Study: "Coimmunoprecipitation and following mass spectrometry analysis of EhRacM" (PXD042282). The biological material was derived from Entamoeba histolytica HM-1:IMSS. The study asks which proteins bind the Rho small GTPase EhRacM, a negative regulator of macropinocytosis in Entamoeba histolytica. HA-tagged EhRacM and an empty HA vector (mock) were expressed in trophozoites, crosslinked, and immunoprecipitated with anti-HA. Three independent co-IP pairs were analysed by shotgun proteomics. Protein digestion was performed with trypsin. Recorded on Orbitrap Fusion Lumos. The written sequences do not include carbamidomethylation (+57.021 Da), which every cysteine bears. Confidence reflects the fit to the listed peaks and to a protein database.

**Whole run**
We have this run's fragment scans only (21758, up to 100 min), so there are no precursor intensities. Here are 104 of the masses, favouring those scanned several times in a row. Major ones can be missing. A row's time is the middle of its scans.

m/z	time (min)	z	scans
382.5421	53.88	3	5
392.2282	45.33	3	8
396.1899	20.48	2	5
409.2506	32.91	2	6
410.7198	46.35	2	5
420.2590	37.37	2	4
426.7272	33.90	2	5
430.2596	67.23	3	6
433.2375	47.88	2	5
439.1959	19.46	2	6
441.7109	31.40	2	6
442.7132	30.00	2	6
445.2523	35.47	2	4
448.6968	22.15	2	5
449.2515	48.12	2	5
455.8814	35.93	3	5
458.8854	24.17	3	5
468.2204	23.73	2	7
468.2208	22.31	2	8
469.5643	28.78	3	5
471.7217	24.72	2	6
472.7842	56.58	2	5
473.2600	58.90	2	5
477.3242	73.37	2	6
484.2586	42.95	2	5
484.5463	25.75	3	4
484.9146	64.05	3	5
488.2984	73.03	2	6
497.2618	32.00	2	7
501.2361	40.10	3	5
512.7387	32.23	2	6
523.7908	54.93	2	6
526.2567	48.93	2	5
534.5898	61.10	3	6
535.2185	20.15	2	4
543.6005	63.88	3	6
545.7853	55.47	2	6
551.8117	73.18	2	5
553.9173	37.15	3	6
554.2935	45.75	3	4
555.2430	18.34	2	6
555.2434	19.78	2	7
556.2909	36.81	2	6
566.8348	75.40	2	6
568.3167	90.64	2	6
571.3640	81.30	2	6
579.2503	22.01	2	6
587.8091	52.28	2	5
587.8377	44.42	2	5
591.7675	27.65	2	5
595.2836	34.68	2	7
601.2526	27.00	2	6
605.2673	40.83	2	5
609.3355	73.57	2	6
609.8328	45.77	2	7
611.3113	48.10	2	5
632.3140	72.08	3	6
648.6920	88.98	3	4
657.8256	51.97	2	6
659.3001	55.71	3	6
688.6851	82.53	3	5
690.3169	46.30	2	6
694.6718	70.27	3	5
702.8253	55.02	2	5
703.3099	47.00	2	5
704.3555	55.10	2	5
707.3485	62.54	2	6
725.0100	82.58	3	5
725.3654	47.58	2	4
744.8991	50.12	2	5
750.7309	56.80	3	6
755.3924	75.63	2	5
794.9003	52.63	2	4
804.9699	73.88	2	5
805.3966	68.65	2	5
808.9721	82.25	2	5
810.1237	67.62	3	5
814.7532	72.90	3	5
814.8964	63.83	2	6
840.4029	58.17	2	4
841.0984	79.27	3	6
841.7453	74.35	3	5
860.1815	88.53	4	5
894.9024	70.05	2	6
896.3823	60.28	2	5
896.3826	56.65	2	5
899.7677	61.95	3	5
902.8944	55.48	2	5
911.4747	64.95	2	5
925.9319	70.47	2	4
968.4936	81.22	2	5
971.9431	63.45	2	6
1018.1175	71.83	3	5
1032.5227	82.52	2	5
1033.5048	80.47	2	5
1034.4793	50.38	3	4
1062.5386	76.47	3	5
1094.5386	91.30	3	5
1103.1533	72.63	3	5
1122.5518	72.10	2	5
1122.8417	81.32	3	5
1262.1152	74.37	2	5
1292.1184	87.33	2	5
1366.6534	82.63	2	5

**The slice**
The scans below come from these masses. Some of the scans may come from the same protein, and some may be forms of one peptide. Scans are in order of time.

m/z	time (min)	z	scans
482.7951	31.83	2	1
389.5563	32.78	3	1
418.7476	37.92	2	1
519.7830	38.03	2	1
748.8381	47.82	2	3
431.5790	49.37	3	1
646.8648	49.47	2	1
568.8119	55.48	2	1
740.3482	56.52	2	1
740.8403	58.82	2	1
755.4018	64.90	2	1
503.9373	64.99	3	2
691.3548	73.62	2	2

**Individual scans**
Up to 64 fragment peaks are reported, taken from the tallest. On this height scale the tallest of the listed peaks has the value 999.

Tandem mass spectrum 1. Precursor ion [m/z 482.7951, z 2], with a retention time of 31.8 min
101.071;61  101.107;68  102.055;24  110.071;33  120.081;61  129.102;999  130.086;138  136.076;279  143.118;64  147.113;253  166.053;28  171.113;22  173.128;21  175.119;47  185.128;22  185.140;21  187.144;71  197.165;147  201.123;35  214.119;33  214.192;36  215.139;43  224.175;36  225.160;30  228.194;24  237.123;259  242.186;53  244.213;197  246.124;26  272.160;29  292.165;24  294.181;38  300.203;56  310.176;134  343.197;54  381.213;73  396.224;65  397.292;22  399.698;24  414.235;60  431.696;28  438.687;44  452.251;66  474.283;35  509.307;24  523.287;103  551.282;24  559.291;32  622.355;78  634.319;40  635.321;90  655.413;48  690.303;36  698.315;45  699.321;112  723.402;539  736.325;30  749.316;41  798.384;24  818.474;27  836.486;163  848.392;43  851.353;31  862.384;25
Identified fragments: 147.113 [y1], 310.176 [y2], 381.213 [y3], 452.251 [y4], 523.287 [y5], 622.355 [y6], 723.402 [y7], 836.486 [y8], 242.186 [b2], 655.413 [b7], 818.474 [b8], 129.102 [y1-H2O], 130.086 [y1-NH3], 292.165 [y2-H2O], 224.175 [b2-H2O], 225.160 [b2-NH3], 101.107 [a1], 214.192 [a2], 474.283 [parent-NH3 2+], 214.119 [int. AAA], 272.160 [int. TVA], 343.197 [int. TVAA], 136.076 [imm(Y)]
Likeliest peptide: KITVAAAYK (0.99)
Protein: Enhancer binding protein-1 (EHI_121780, C4M5C4)

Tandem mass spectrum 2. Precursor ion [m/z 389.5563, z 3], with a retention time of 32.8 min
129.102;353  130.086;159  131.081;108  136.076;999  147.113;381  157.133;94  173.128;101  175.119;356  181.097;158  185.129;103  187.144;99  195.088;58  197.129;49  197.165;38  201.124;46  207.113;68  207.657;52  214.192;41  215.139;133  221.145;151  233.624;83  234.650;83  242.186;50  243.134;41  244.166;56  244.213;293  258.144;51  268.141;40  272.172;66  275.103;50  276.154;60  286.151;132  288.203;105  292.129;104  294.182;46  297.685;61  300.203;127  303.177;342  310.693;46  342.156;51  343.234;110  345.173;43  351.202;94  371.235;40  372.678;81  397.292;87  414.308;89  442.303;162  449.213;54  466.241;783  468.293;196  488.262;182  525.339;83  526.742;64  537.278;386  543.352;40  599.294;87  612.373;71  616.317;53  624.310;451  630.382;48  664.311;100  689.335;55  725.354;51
Identified fragments: 175.119 [y1], 303.177 [y2], 466.241 [y3], 233.624 [y3 2+], 537.278 [y4], 624.310 [y5], 725.354 [y6], 242.186 [b2], 343.234 [b3], 442.303 [b4], 543.352 [b5], 630.382 [b6], 286.151 [y2-NH3], 449.213 [y3-NH3], 525.339 [b5-H2O], 612.373 [b6-H2O], 488.262 [b9-NH3 2+], 214.192 [a2], 414.308 [a4], 173.128 [int. TV-CO], 187.144 [int. IT-CO], 197.129 [int. IT-H2O], 201.124 [int. TV], 215.139 [int. IT], 292.129 [int. YQ], 136.076 [imm(Y)]
Likeliest peptide: KITVTSAYQR (0.99)
Protein: Enhancer binding protein-1 (EHI_121780, C4M5C4)

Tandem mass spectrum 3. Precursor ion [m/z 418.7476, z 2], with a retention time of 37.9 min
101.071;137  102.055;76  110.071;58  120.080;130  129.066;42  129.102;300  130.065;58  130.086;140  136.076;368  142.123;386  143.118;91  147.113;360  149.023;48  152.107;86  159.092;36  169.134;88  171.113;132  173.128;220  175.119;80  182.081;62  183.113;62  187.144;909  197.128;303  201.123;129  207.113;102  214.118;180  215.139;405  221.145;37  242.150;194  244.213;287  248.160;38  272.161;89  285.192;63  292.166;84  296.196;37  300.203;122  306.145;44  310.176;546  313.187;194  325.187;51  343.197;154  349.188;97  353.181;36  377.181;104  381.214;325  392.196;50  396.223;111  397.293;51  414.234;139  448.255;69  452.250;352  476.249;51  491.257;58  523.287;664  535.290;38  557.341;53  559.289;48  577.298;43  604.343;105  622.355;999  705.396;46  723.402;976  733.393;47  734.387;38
Against scan 1, the neutral mass is about 128.10 Da lighter. Shared peaks include that scan's y1, y2, y3, y4, y5, y6 and y7.
Identified fragments: 147.113 [y1], 310.176 [y2], 381.214 [y3], 452.250 [y4], 523.287 [y5], 622.355 [y6], 723.402 [y7], 215.139 [b2], 129.102 [y1-H2O], 130.086 [y1-NH3], 292.166 [y2-H2O], 705.396 [y7-H2O], 197.128 [b2-H2O], 296.196 [b3-H2O], 187.144 [a2], 143.118 [int. VA-CO], 171.113 [int. VA], 173.128 [int. TV-CO], 183.113 [int. TV-H2O], 201.123 [int. TV], 214.118 [int. AAA], 242.150 [int. VAA], 272.161 [int. TVA], 306.145 [int. AAY], 313.187 [int. VAAA], 343.197 [int. TVAA], 377.181 [int. AAAY], 136.076 [imm(Y)]
Likeliest peptide: ITVAAAYK (0.99)
Protein: Enhancer binding protein-1 (EHI_121780, C4M5C4)

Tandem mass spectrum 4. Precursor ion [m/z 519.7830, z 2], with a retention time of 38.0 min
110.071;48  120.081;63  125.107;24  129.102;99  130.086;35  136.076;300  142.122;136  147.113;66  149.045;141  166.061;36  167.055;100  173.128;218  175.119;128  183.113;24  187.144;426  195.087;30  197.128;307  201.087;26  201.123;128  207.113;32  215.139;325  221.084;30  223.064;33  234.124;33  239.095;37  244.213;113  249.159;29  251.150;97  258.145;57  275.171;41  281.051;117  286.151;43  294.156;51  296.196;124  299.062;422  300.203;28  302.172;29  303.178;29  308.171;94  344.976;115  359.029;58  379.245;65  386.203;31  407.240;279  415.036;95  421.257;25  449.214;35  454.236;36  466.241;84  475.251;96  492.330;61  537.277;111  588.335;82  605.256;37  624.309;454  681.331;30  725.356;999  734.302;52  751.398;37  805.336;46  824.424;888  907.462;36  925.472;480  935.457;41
Against scan 2, the neutral mass is about 128.10 Da lighter. Shared peaks include scan 2's y1, y2, y3, y4, y5 and y6. Moved by the same mass: that scan's b3 to 215.139 (b2 here).
Identified fragments: 175.119 [y1], 303.178 [y2], 466.241 [y3], 537.277 [y4], 624.309 [y5], 725.356 [y6], 824.424 [y7], 925.472 [y8], 215.139 [b2], 286.151 [y2-NH3], 449.214 [y3-NH3], 907.462 [y8-H2O], 454.236 [y8-H2O 2+], 197.128 [b2-H2O], 296.196 [b3-H2O], 187.144 [a2], 173.128 [int. TV-CO], 183.113 [int. TV-H2O], 201.123 [int. TV], 302.172 [int. TVT], 136.076 [imm(Y)]
Likeliest peptide: ITVTSAYQR (0.99)
Protein: Enhancer binding protein-1 (EHI_121780, C4M5C4)
Likely co-fragmented peptide: KM[Oxidation]EEAEAYLAEQK [z=3] - 147.113 [y1], 275.171 [y2], 475.251 [y4], 588.335 [y5], 605.256 [b5], 734.302 [b6], 751.398 [y6], 805.336 [b7]

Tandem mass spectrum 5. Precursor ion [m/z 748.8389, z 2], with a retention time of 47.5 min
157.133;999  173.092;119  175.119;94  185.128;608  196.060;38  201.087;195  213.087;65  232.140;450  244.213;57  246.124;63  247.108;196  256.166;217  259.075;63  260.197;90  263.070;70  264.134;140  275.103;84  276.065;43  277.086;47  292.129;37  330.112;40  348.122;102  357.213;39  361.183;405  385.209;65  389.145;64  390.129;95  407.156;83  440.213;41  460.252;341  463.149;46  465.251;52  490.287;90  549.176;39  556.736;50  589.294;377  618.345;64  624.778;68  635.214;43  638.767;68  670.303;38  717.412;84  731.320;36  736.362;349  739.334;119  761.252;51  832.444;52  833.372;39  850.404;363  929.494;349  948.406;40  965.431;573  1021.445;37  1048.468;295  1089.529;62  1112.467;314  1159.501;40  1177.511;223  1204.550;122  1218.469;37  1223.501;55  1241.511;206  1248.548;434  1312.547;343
Identified fragments: 175.119 [y1], 232.140 [y2], 361.183 [y3], 460.252 [y4], 589.294 [y5], 736.362 [y6], 850.404 [y7], 965.431 [y8], 1112.467 [y9], 556.736 [y9 2+], 1241.511 [y10], 1312.547 [y11], 185.128 [b2], 256.166 [b3], 385.209 [b4], 833.372 [y7-NH3], 948.406 [y8-NH3], 1048.468 [y9-CH4SO], 1177.511 [y10-CH4SO], 1223.501 [y10-H2O], 1248.548 [y11-CH4SO], 157.133 [a2], 357.213 [a4], 173.092 [int. AE-CO], 201.087 [int. AE], 259.075 [int. EM[Oxidation]-H2O], 263.070 [int. M[Oxidation]D], 277.086 [int. EM[Oxidation]], 330.112 [int. AEM[Oxidation]-H2O], 348.122 [int. AEM[Oxidation]], 463.149 [int. AEM[Oxidation]D]
Likeliest peptide: AIAEM[Oxidation]DNFEVEGR (0.99)
Protein: Enhancer binding protein-1 (EHI_121780, C4M5C4)

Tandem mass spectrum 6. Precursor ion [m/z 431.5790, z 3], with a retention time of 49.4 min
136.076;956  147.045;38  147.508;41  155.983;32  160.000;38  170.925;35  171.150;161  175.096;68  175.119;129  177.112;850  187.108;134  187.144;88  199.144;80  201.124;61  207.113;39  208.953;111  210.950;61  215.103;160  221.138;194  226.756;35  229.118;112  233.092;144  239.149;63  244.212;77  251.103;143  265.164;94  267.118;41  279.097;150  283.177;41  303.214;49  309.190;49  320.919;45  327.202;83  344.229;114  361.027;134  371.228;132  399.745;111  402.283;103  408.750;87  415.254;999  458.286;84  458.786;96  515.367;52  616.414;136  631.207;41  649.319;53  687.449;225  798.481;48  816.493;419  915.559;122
Identified fragments: 175.119 [y1], 303.214 [y2], 402.283 [y3], 515.367 [y4], 616.414 [y5], 687.449 [y6], 344.229 [y6 2+], 816.493 [y7], 408.750 [y7 2+], 915.559 [y8], 458.286 [y8 2+], 279.097 [b2], 798.481 [y7-H2O], 399.745 [y7-H2O 2+], 251.103 [a2], 136.076 [imm(Y)], 458.786 [y8 2+ 13C]
Likeliest peptide: YDVVEATIVKR (0.99)
Protein: Enhancer binding protein-1 (EHI_121780, C4M5C4)

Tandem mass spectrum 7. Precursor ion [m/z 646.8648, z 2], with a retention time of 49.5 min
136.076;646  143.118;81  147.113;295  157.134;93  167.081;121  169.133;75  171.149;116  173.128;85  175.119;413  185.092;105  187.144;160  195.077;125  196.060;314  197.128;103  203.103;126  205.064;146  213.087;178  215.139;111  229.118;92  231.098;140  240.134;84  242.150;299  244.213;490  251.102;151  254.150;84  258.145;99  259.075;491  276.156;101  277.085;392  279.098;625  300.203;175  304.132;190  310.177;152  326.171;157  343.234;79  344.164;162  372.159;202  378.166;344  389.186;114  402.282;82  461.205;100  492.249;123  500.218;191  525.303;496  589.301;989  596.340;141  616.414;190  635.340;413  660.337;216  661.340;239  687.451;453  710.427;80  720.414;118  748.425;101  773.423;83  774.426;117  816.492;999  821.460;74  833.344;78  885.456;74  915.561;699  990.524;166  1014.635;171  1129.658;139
Same neutral mass as scan 6, at another charge and at about the same time. Recurring here: scan 6's b2, y1, y3, y5, y6, y7 and y8.
Identified fragments: 175.119 [y1], 402.282 [y3], 616.414 [y5], 687.451 [y6], 816.492 [y7], 915.561 [y8], 1014.635 [y9], 1129.658 [y10], 279.098 [b2], 378.166 [b3], 251.102 [a2], 136.076 [imm(Y)]
Likeliest peptide: YDVVEATIVKR (0.99)
Protein: Enhancer binding protein-1 (EHI_121780, C4M5C4)
Likely co-fragmented peptide: EM[Oxidation]IQLAPPTM[Oxidation]K [z=2] - 147.113 [y1], 277.085 [b2], 492.249 [y4], 589.301 [y5], 660.337 [y6], 773.423 [y7]

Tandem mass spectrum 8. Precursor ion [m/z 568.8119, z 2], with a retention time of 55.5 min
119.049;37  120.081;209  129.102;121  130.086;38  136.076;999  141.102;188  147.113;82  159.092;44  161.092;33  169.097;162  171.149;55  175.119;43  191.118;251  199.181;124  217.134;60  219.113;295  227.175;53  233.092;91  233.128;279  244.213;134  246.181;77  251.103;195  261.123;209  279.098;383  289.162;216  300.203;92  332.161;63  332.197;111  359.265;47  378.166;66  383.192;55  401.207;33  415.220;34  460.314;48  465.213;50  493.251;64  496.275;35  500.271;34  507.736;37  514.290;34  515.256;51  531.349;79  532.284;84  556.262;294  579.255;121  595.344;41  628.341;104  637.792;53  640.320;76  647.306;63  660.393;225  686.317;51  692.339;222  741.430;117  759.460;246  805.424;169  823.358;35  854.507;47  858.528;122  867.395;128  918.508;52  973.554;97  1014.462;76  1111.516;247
Compared with scan 7, the neutral mass is about 156.11 Da lighter. Shared peaks include scan 7's b2 and b3. Moved by the same mass: scan 7's y3 to 246.181 (y2 here), y5 to 460.314 (y4 here), y6 to 531.349 (y5 here), y7 to 660.393 (y6 here), y8 to 759.460 (y7 here).
Identified fragments: 147.113 [y1], 246.181 [y2], 359.265 [y3], 460.314 [y4], 531.349 [y5], 660.393 [y6], 759.460 [y7], 858.528 [y8], 973.554 [y9], 279.098 [b2], 378.166 [b3], 129.102 [y1-H2O], 130.086 [y1-NH3], 251.103 [a2], 415.220 [int. EATI], 136.076 [imm(Y)]
Likeliest peptide: YDVVEATIVK (0.99)
Protein: Enhancer binding protein-1 (EHI_121780, C4M5C4)
Likely co-fragmented peptide: YPAPYPFGYDKDNR [z=3] - 175.119 [y1], 261.123 [b2], 289.162 [y2], 332.161 [b3], 532.284 [y4], 647.306 [y5], 867.395 [y7], 1014.462 [y8], 1111.516 [y9]

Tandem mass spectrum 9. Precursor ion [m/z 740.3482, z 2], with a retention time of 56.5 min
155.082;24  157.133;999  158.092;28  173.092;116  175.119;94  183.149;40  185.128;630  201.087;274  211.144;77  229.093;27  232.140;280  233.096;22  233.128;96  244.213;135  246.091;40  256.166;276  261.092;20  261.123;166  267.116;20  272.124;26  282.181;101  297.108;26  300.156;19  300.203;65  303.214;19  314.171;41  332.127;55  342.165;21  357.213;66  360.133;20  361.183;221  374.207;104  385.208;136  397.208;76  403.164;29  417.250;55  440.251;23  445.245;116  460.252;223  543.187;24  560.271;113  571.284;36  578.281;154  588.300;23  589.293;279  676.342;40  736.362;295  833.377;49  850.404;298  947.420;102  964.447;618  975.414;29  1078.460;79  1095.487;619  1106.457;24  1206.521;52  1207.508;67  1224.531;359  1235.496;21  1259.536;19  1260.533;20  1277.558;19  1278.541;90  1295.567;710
Identified fragments: 175.119 [y1], 232.140 [y2], 361.183 [y3], 460.252 [y4], 589.293 [y5], 736.362 [y6], 850.404 [y7], 964.447 [y8], 1095.487 [y9], 1224.531 [y10], 1295.567 [y11], 185.128 [b2], 256.166 [b3], 385.208 [b4], 158.092 [y1-NH3], 571.284 [y5-H2O], 833.377 [y7-NH3], 947.420 [y8-NH3], 1078.460 [y9-NH3], 1206.521 [y10-H2O], 1207.508 [y10-NH3], 1277.558 [y11-H2O], 1278.541 [y11-NH3], 157.133 [a2], 357.213 [a4], 173.092 [int. AE-CO], 201.087 [int. AE], 229.093 [int. NN], 233.096 [int. EM-CO], 246.091 [int. MN], 261.092 [int. EM], 314.171 [int. IAE], 332.127 [int. AEM], 360.133 [int. MNN]
Likeliest peptide: AIAEMNNFEVEGR (0.99)
Protein: Enhancer binding protein-1 (EHI_121780, C4M5C4)

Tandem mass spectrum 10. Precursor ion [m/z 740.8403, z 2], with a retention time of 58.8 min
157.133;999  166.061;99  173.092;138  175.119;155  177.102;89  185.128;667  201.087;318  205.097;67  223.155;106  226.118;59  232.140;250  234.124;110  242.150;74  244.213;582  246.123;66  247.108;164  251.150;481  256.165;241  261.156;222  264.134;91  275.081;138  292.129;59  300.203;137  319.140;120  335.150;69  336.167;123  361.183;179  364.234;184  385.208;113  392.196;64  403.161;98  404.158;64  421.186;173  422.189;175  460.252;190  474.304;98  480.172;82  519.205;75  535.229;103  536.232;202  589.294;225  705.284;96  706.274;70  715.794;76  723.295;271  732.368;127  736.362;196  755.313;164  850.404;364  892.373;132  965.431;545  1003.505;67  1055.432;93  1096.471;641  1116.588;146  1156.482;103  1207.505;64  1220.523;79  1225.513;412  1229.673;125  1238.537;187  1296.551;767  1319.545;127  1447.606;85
Compared with scan 5, this peptide measures about 16.00 Da lighter. Recurring here: that scan's y1, y2, y3, y4, y5, y6, y7 and y8. Moved by the same mass: scan 5's y9 to 1096.471, y10 to 1225.513, y11 to 1296.551.
Identified fragments: 175.119 [y1], 232.140 [y2], 361.183 [y3], 460.252 [y4], 589.294 [y5], 736.362 [y6], 850.404 [y7], 965.431 [y8], 1096.471 [y9], 1225.513 [y10], 1296.551 [y11], 185.128 [b2], 256.165 [b3], 385.208 [b4], 1207.505 [y10-H2O], 157.133 [a2], 173.092 [int. AE-CO], 201.087 [int. AE]
Likeliest peptide: AIAEMDNFEVEGR (0.99)
Protein: Enhancer binding protein-1 (EHI_121780, C4M5C4)
Likely co-fragmented peptide: QYQQIIQYTYHYQECR [z=3] - 292.129 [b2], 335.150 [y2], 755.313 [y5], 892.373 [y6], 1055.432 [y7], 1156.482 [y8], 1319.545 [y9], 1447.606 [y10]

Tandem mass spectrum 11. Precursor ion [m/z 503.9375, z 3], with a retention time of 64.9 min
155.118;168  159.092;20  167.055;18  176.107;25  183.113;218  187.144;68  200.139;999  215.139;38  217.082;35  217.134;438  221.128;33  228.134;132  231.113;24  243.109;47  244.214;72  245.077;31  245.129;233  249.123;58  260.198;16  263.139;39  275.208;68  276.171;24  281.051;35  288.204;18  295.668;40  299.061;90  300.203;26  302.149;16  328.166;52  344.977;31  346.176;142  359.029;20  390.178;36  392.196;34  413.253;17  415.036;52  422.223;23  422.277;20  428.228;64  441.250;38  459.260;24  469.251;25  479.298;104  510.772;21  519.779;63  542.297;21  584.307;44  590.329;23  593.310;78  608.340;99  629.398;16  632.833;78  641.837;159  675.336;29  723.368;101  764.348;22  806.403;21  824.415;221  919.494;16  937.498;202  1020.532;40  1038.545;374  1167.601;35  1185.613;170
Identified fragments: 275.208 [y2], 422.277 [y3], 479.298 [y4], 608.340 [y5], 723.368 [y6], 824.415 [y7], 937.498 [y8], 469.251 [y8 2+], 1038.545 [y9], 519.779 [y9 2+], 1185.613 [y10], 593.310 [y10 2+], 641.837 [y11 2+], 428.228 [y11 3+], 228.134 [b2], 590.329 [y5-H2O], 295.668 [y5-H2O 2+], 806.403 [y7-H2O], 919.494 [y8-H2O], 1020.532 [y9-H2O], 510.772 [y9-H2O 2+], 1167.601 [y10-H2O], 584.307 [y10-H2O 2+], 632.833 [y11-H2O 2+], 200.139 [a2], 187.144 [int. TL-CO], 215.139 [int. TL], 217.082 [int. TD], 217.134 [int. PF-CO], 221.128 [int. FT-CO], 231.113 [int. FT-H2O], 245.077 [int. DE], 245.129 [int. PF], 249.123 [int. FT], 276.171 [int. FK], 328.166 [int. PFT-H2O], 346.176 [int. PFT], 459.260 [int. LPFT], 675.336 [int. PFTLTD]
Likeliest peptide: NLPFTLTDEGFKK (0.99)
Protein: Enhancer binding protein-1 (EHI_121780, C4M5C4)

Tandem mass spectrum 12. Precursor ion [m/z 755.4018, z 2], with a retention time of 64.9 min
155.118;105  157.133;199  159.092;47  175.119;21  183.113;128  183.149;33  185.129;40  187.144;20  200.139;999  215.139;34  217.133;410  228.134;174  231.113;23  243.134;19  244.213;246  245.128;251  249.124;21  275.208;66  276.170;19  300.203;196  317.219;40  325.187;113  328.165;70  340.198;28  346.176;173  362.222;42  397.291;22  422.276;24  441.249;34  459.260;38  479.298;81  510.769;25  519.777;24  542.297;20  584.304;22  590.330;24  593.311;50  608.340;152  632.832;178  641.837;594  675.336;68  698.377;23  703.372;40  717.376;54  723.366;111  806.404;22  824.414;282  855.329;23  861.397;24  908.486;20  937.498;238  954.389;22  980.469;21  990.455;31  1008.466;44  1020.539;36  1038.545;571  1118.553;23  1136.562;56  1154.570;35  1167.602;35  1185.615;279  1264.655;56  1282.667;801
The same neutral mass as scan 11, in a different charge state and at about the same time. Recurring here: that scan's y6, y7, y8, y9, y9 2+, y10, y10 2+ and y11 2+.
Identified fragments: 275.208 [y2], 422.276 [y3], 479.298 [y4], 608.340 [y5], 723.366 [y6], 824.414 [y7], 937.498 [y8], 1038.545 [y9], 519.777 [y9 2+], 1185.615 [y10], 593.311 [y10 2+], 1282.667 [y11], 641.837 [y11 2+], 698.377 [y12 2+], 228.134 [b2], 325.187 [b3], 590.330 [y5-H2O], 806.404 [y7-H2O], 1020.539 [y9-H2O], 510.769 [y9-H2O 2+], 1167.602 [y10-H2O], 584.304 [y10-H2O 2+], 1264.655 [y11-H2O], 632.832 [y11-H2O 2+], 200.139 [a2], 187.144 [int. TL-CO], 215.139 [int. TL], 217.133 [int. PF-CO], 231.113 [int. FT-H2O], 245.128 [int. PF], 249.124 [int. FT], 276.170 [int. FK], 328.165 [int. PFT-H2O], 346.176 [int. PFT], 459.260 [int. LPFT], 675.336 [int. PFTLTD]
Likeliest peptide: NLPFTLTDEGFKK (0.99)
Protein: Enhancer binding protein-1 (EHI_121780, C4M5C4)

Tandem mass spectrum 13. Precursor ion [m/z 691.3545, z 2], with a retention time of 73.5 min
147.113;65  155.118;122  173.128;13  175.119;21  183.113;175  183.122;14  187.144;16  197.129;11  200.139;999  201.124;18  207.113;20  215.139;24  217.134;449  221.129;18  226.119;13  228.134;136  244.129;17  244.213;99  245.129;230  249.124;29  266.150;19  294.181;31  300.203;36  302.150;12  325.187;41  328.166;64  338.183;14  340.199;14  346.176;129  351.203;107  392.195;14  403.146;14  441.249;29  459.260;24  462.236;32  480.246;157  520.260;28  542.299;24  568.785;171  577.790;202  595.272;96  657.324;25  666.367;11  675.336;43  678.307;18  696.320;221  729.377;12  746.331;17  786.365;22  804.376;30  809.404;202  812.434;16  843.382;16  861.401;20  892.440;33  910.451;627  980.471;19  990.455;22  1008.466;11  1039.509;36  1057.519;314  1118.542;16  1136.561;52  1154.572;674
Compared with scan 12, the neutral mass is about 128.09 Da lighter. Recurring here: that scan's b2 and b3. Moved by the same mass: scan 12's y2 to 147.113 (y1 here), y3 to 294.181 (y2 here), y4 to 351.203 (y3 here), y5 to 480.246 (y4 here), y6 to 595.272 (y5 here).
Identified fragments: 147.113 [y1], 294.181 [y2], 351.203 [y3], 480.246 [y4], 595.272 [y5], 696.320 [y6], 809.404 [y7], 910.451 [y8], 1057.519 [y9], 1154.572 [y10], 577.790 [y10 2+], 228.134 [b2], 325.187 [b3], 462.236 [y4-H2O], 678.307 [y6-H2O], 892.440 [y8-H2O], 1039.509 [y9-H2O], 520.260 [y9-H2O 2+], 1136.561 [y10-H2O], 568.785 [y10-H2O 2+], 200.139 [a2], 187.144 [int. TL-CO], 197.129 [int. TL-H2O], 215.139 [int. TL], 217.134 [int. PF-CO], 221.129 [int. FT-CO], 245.129 [int. PF], 249.124 [int. FT], 328.166 [int. PFT-H2O], 346.176 [int. PFT], 403.146 [int. TDEG], 459.260 [int. LPFT], 675.336 [int. PFTLTD]
Likeliest peptide: NLPFTLTDEGFK (0.99)
Protein: Enhancer binding protein-1 (EHI_121780, C4M5C4)

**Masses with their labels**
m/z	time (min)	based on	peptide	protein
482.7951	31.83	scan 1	KITVAAAYK	Enhancer binding protein-1 (C4M5C4)
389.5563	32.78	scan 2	KITVTSAYQR	Enhancer binding protein-1 (C4M5C4)
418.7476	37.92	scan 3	ITVAAAYK	Enhancer binding protein-1 (C4M5C4)
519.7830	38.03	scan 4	ITVTSAYQR	Enhancer binding protein-1 (C4M5C4)
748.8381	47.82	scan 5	AIAEM[Oxidation]DNFEVEGR	Enhancer binding protein-1 (C4M5C4)
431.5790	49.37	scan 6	YDVVEATIVKR	Enhancer binding protein-1 (C4M5C4)
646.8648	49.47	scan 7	YDVVEATIVKR	Enhancer binding protein-1 (C4M5C4)
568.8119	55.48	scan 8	YDVVEATIVK	Enhancer binding protein-1 (C4M5C4)
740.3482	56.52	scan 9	AIAEMNNFEVEGR	Enhancer binding protein-1 (C4M5C4)
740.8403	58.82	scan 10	AIAEMDNFEVEGR	Enhancer binding protein-1 (C4M5C4)
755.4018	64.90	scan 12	NLPFTLTDEGFKK	Enhancer binding protein-1 (C4M5C4)
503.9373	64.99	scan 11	NLPFTLTDEGFKK	Enhancer binding protein-1 (C4M5C4)
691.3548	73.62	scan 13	NLPFTLTDEGFK	Enhancer binding protein-1 (C4M5C4)

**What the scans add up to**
- Scans 1, 2, 3, 4, 5, 6, 7, 8, 9, 10, 11, 12 and 13: 10 peptides of Enhancer binding protein-1 (EHI_121780, C4M5C4). These scans cover residues 173-194, 220-232, 237-247 and 274-296 of its 306 residues.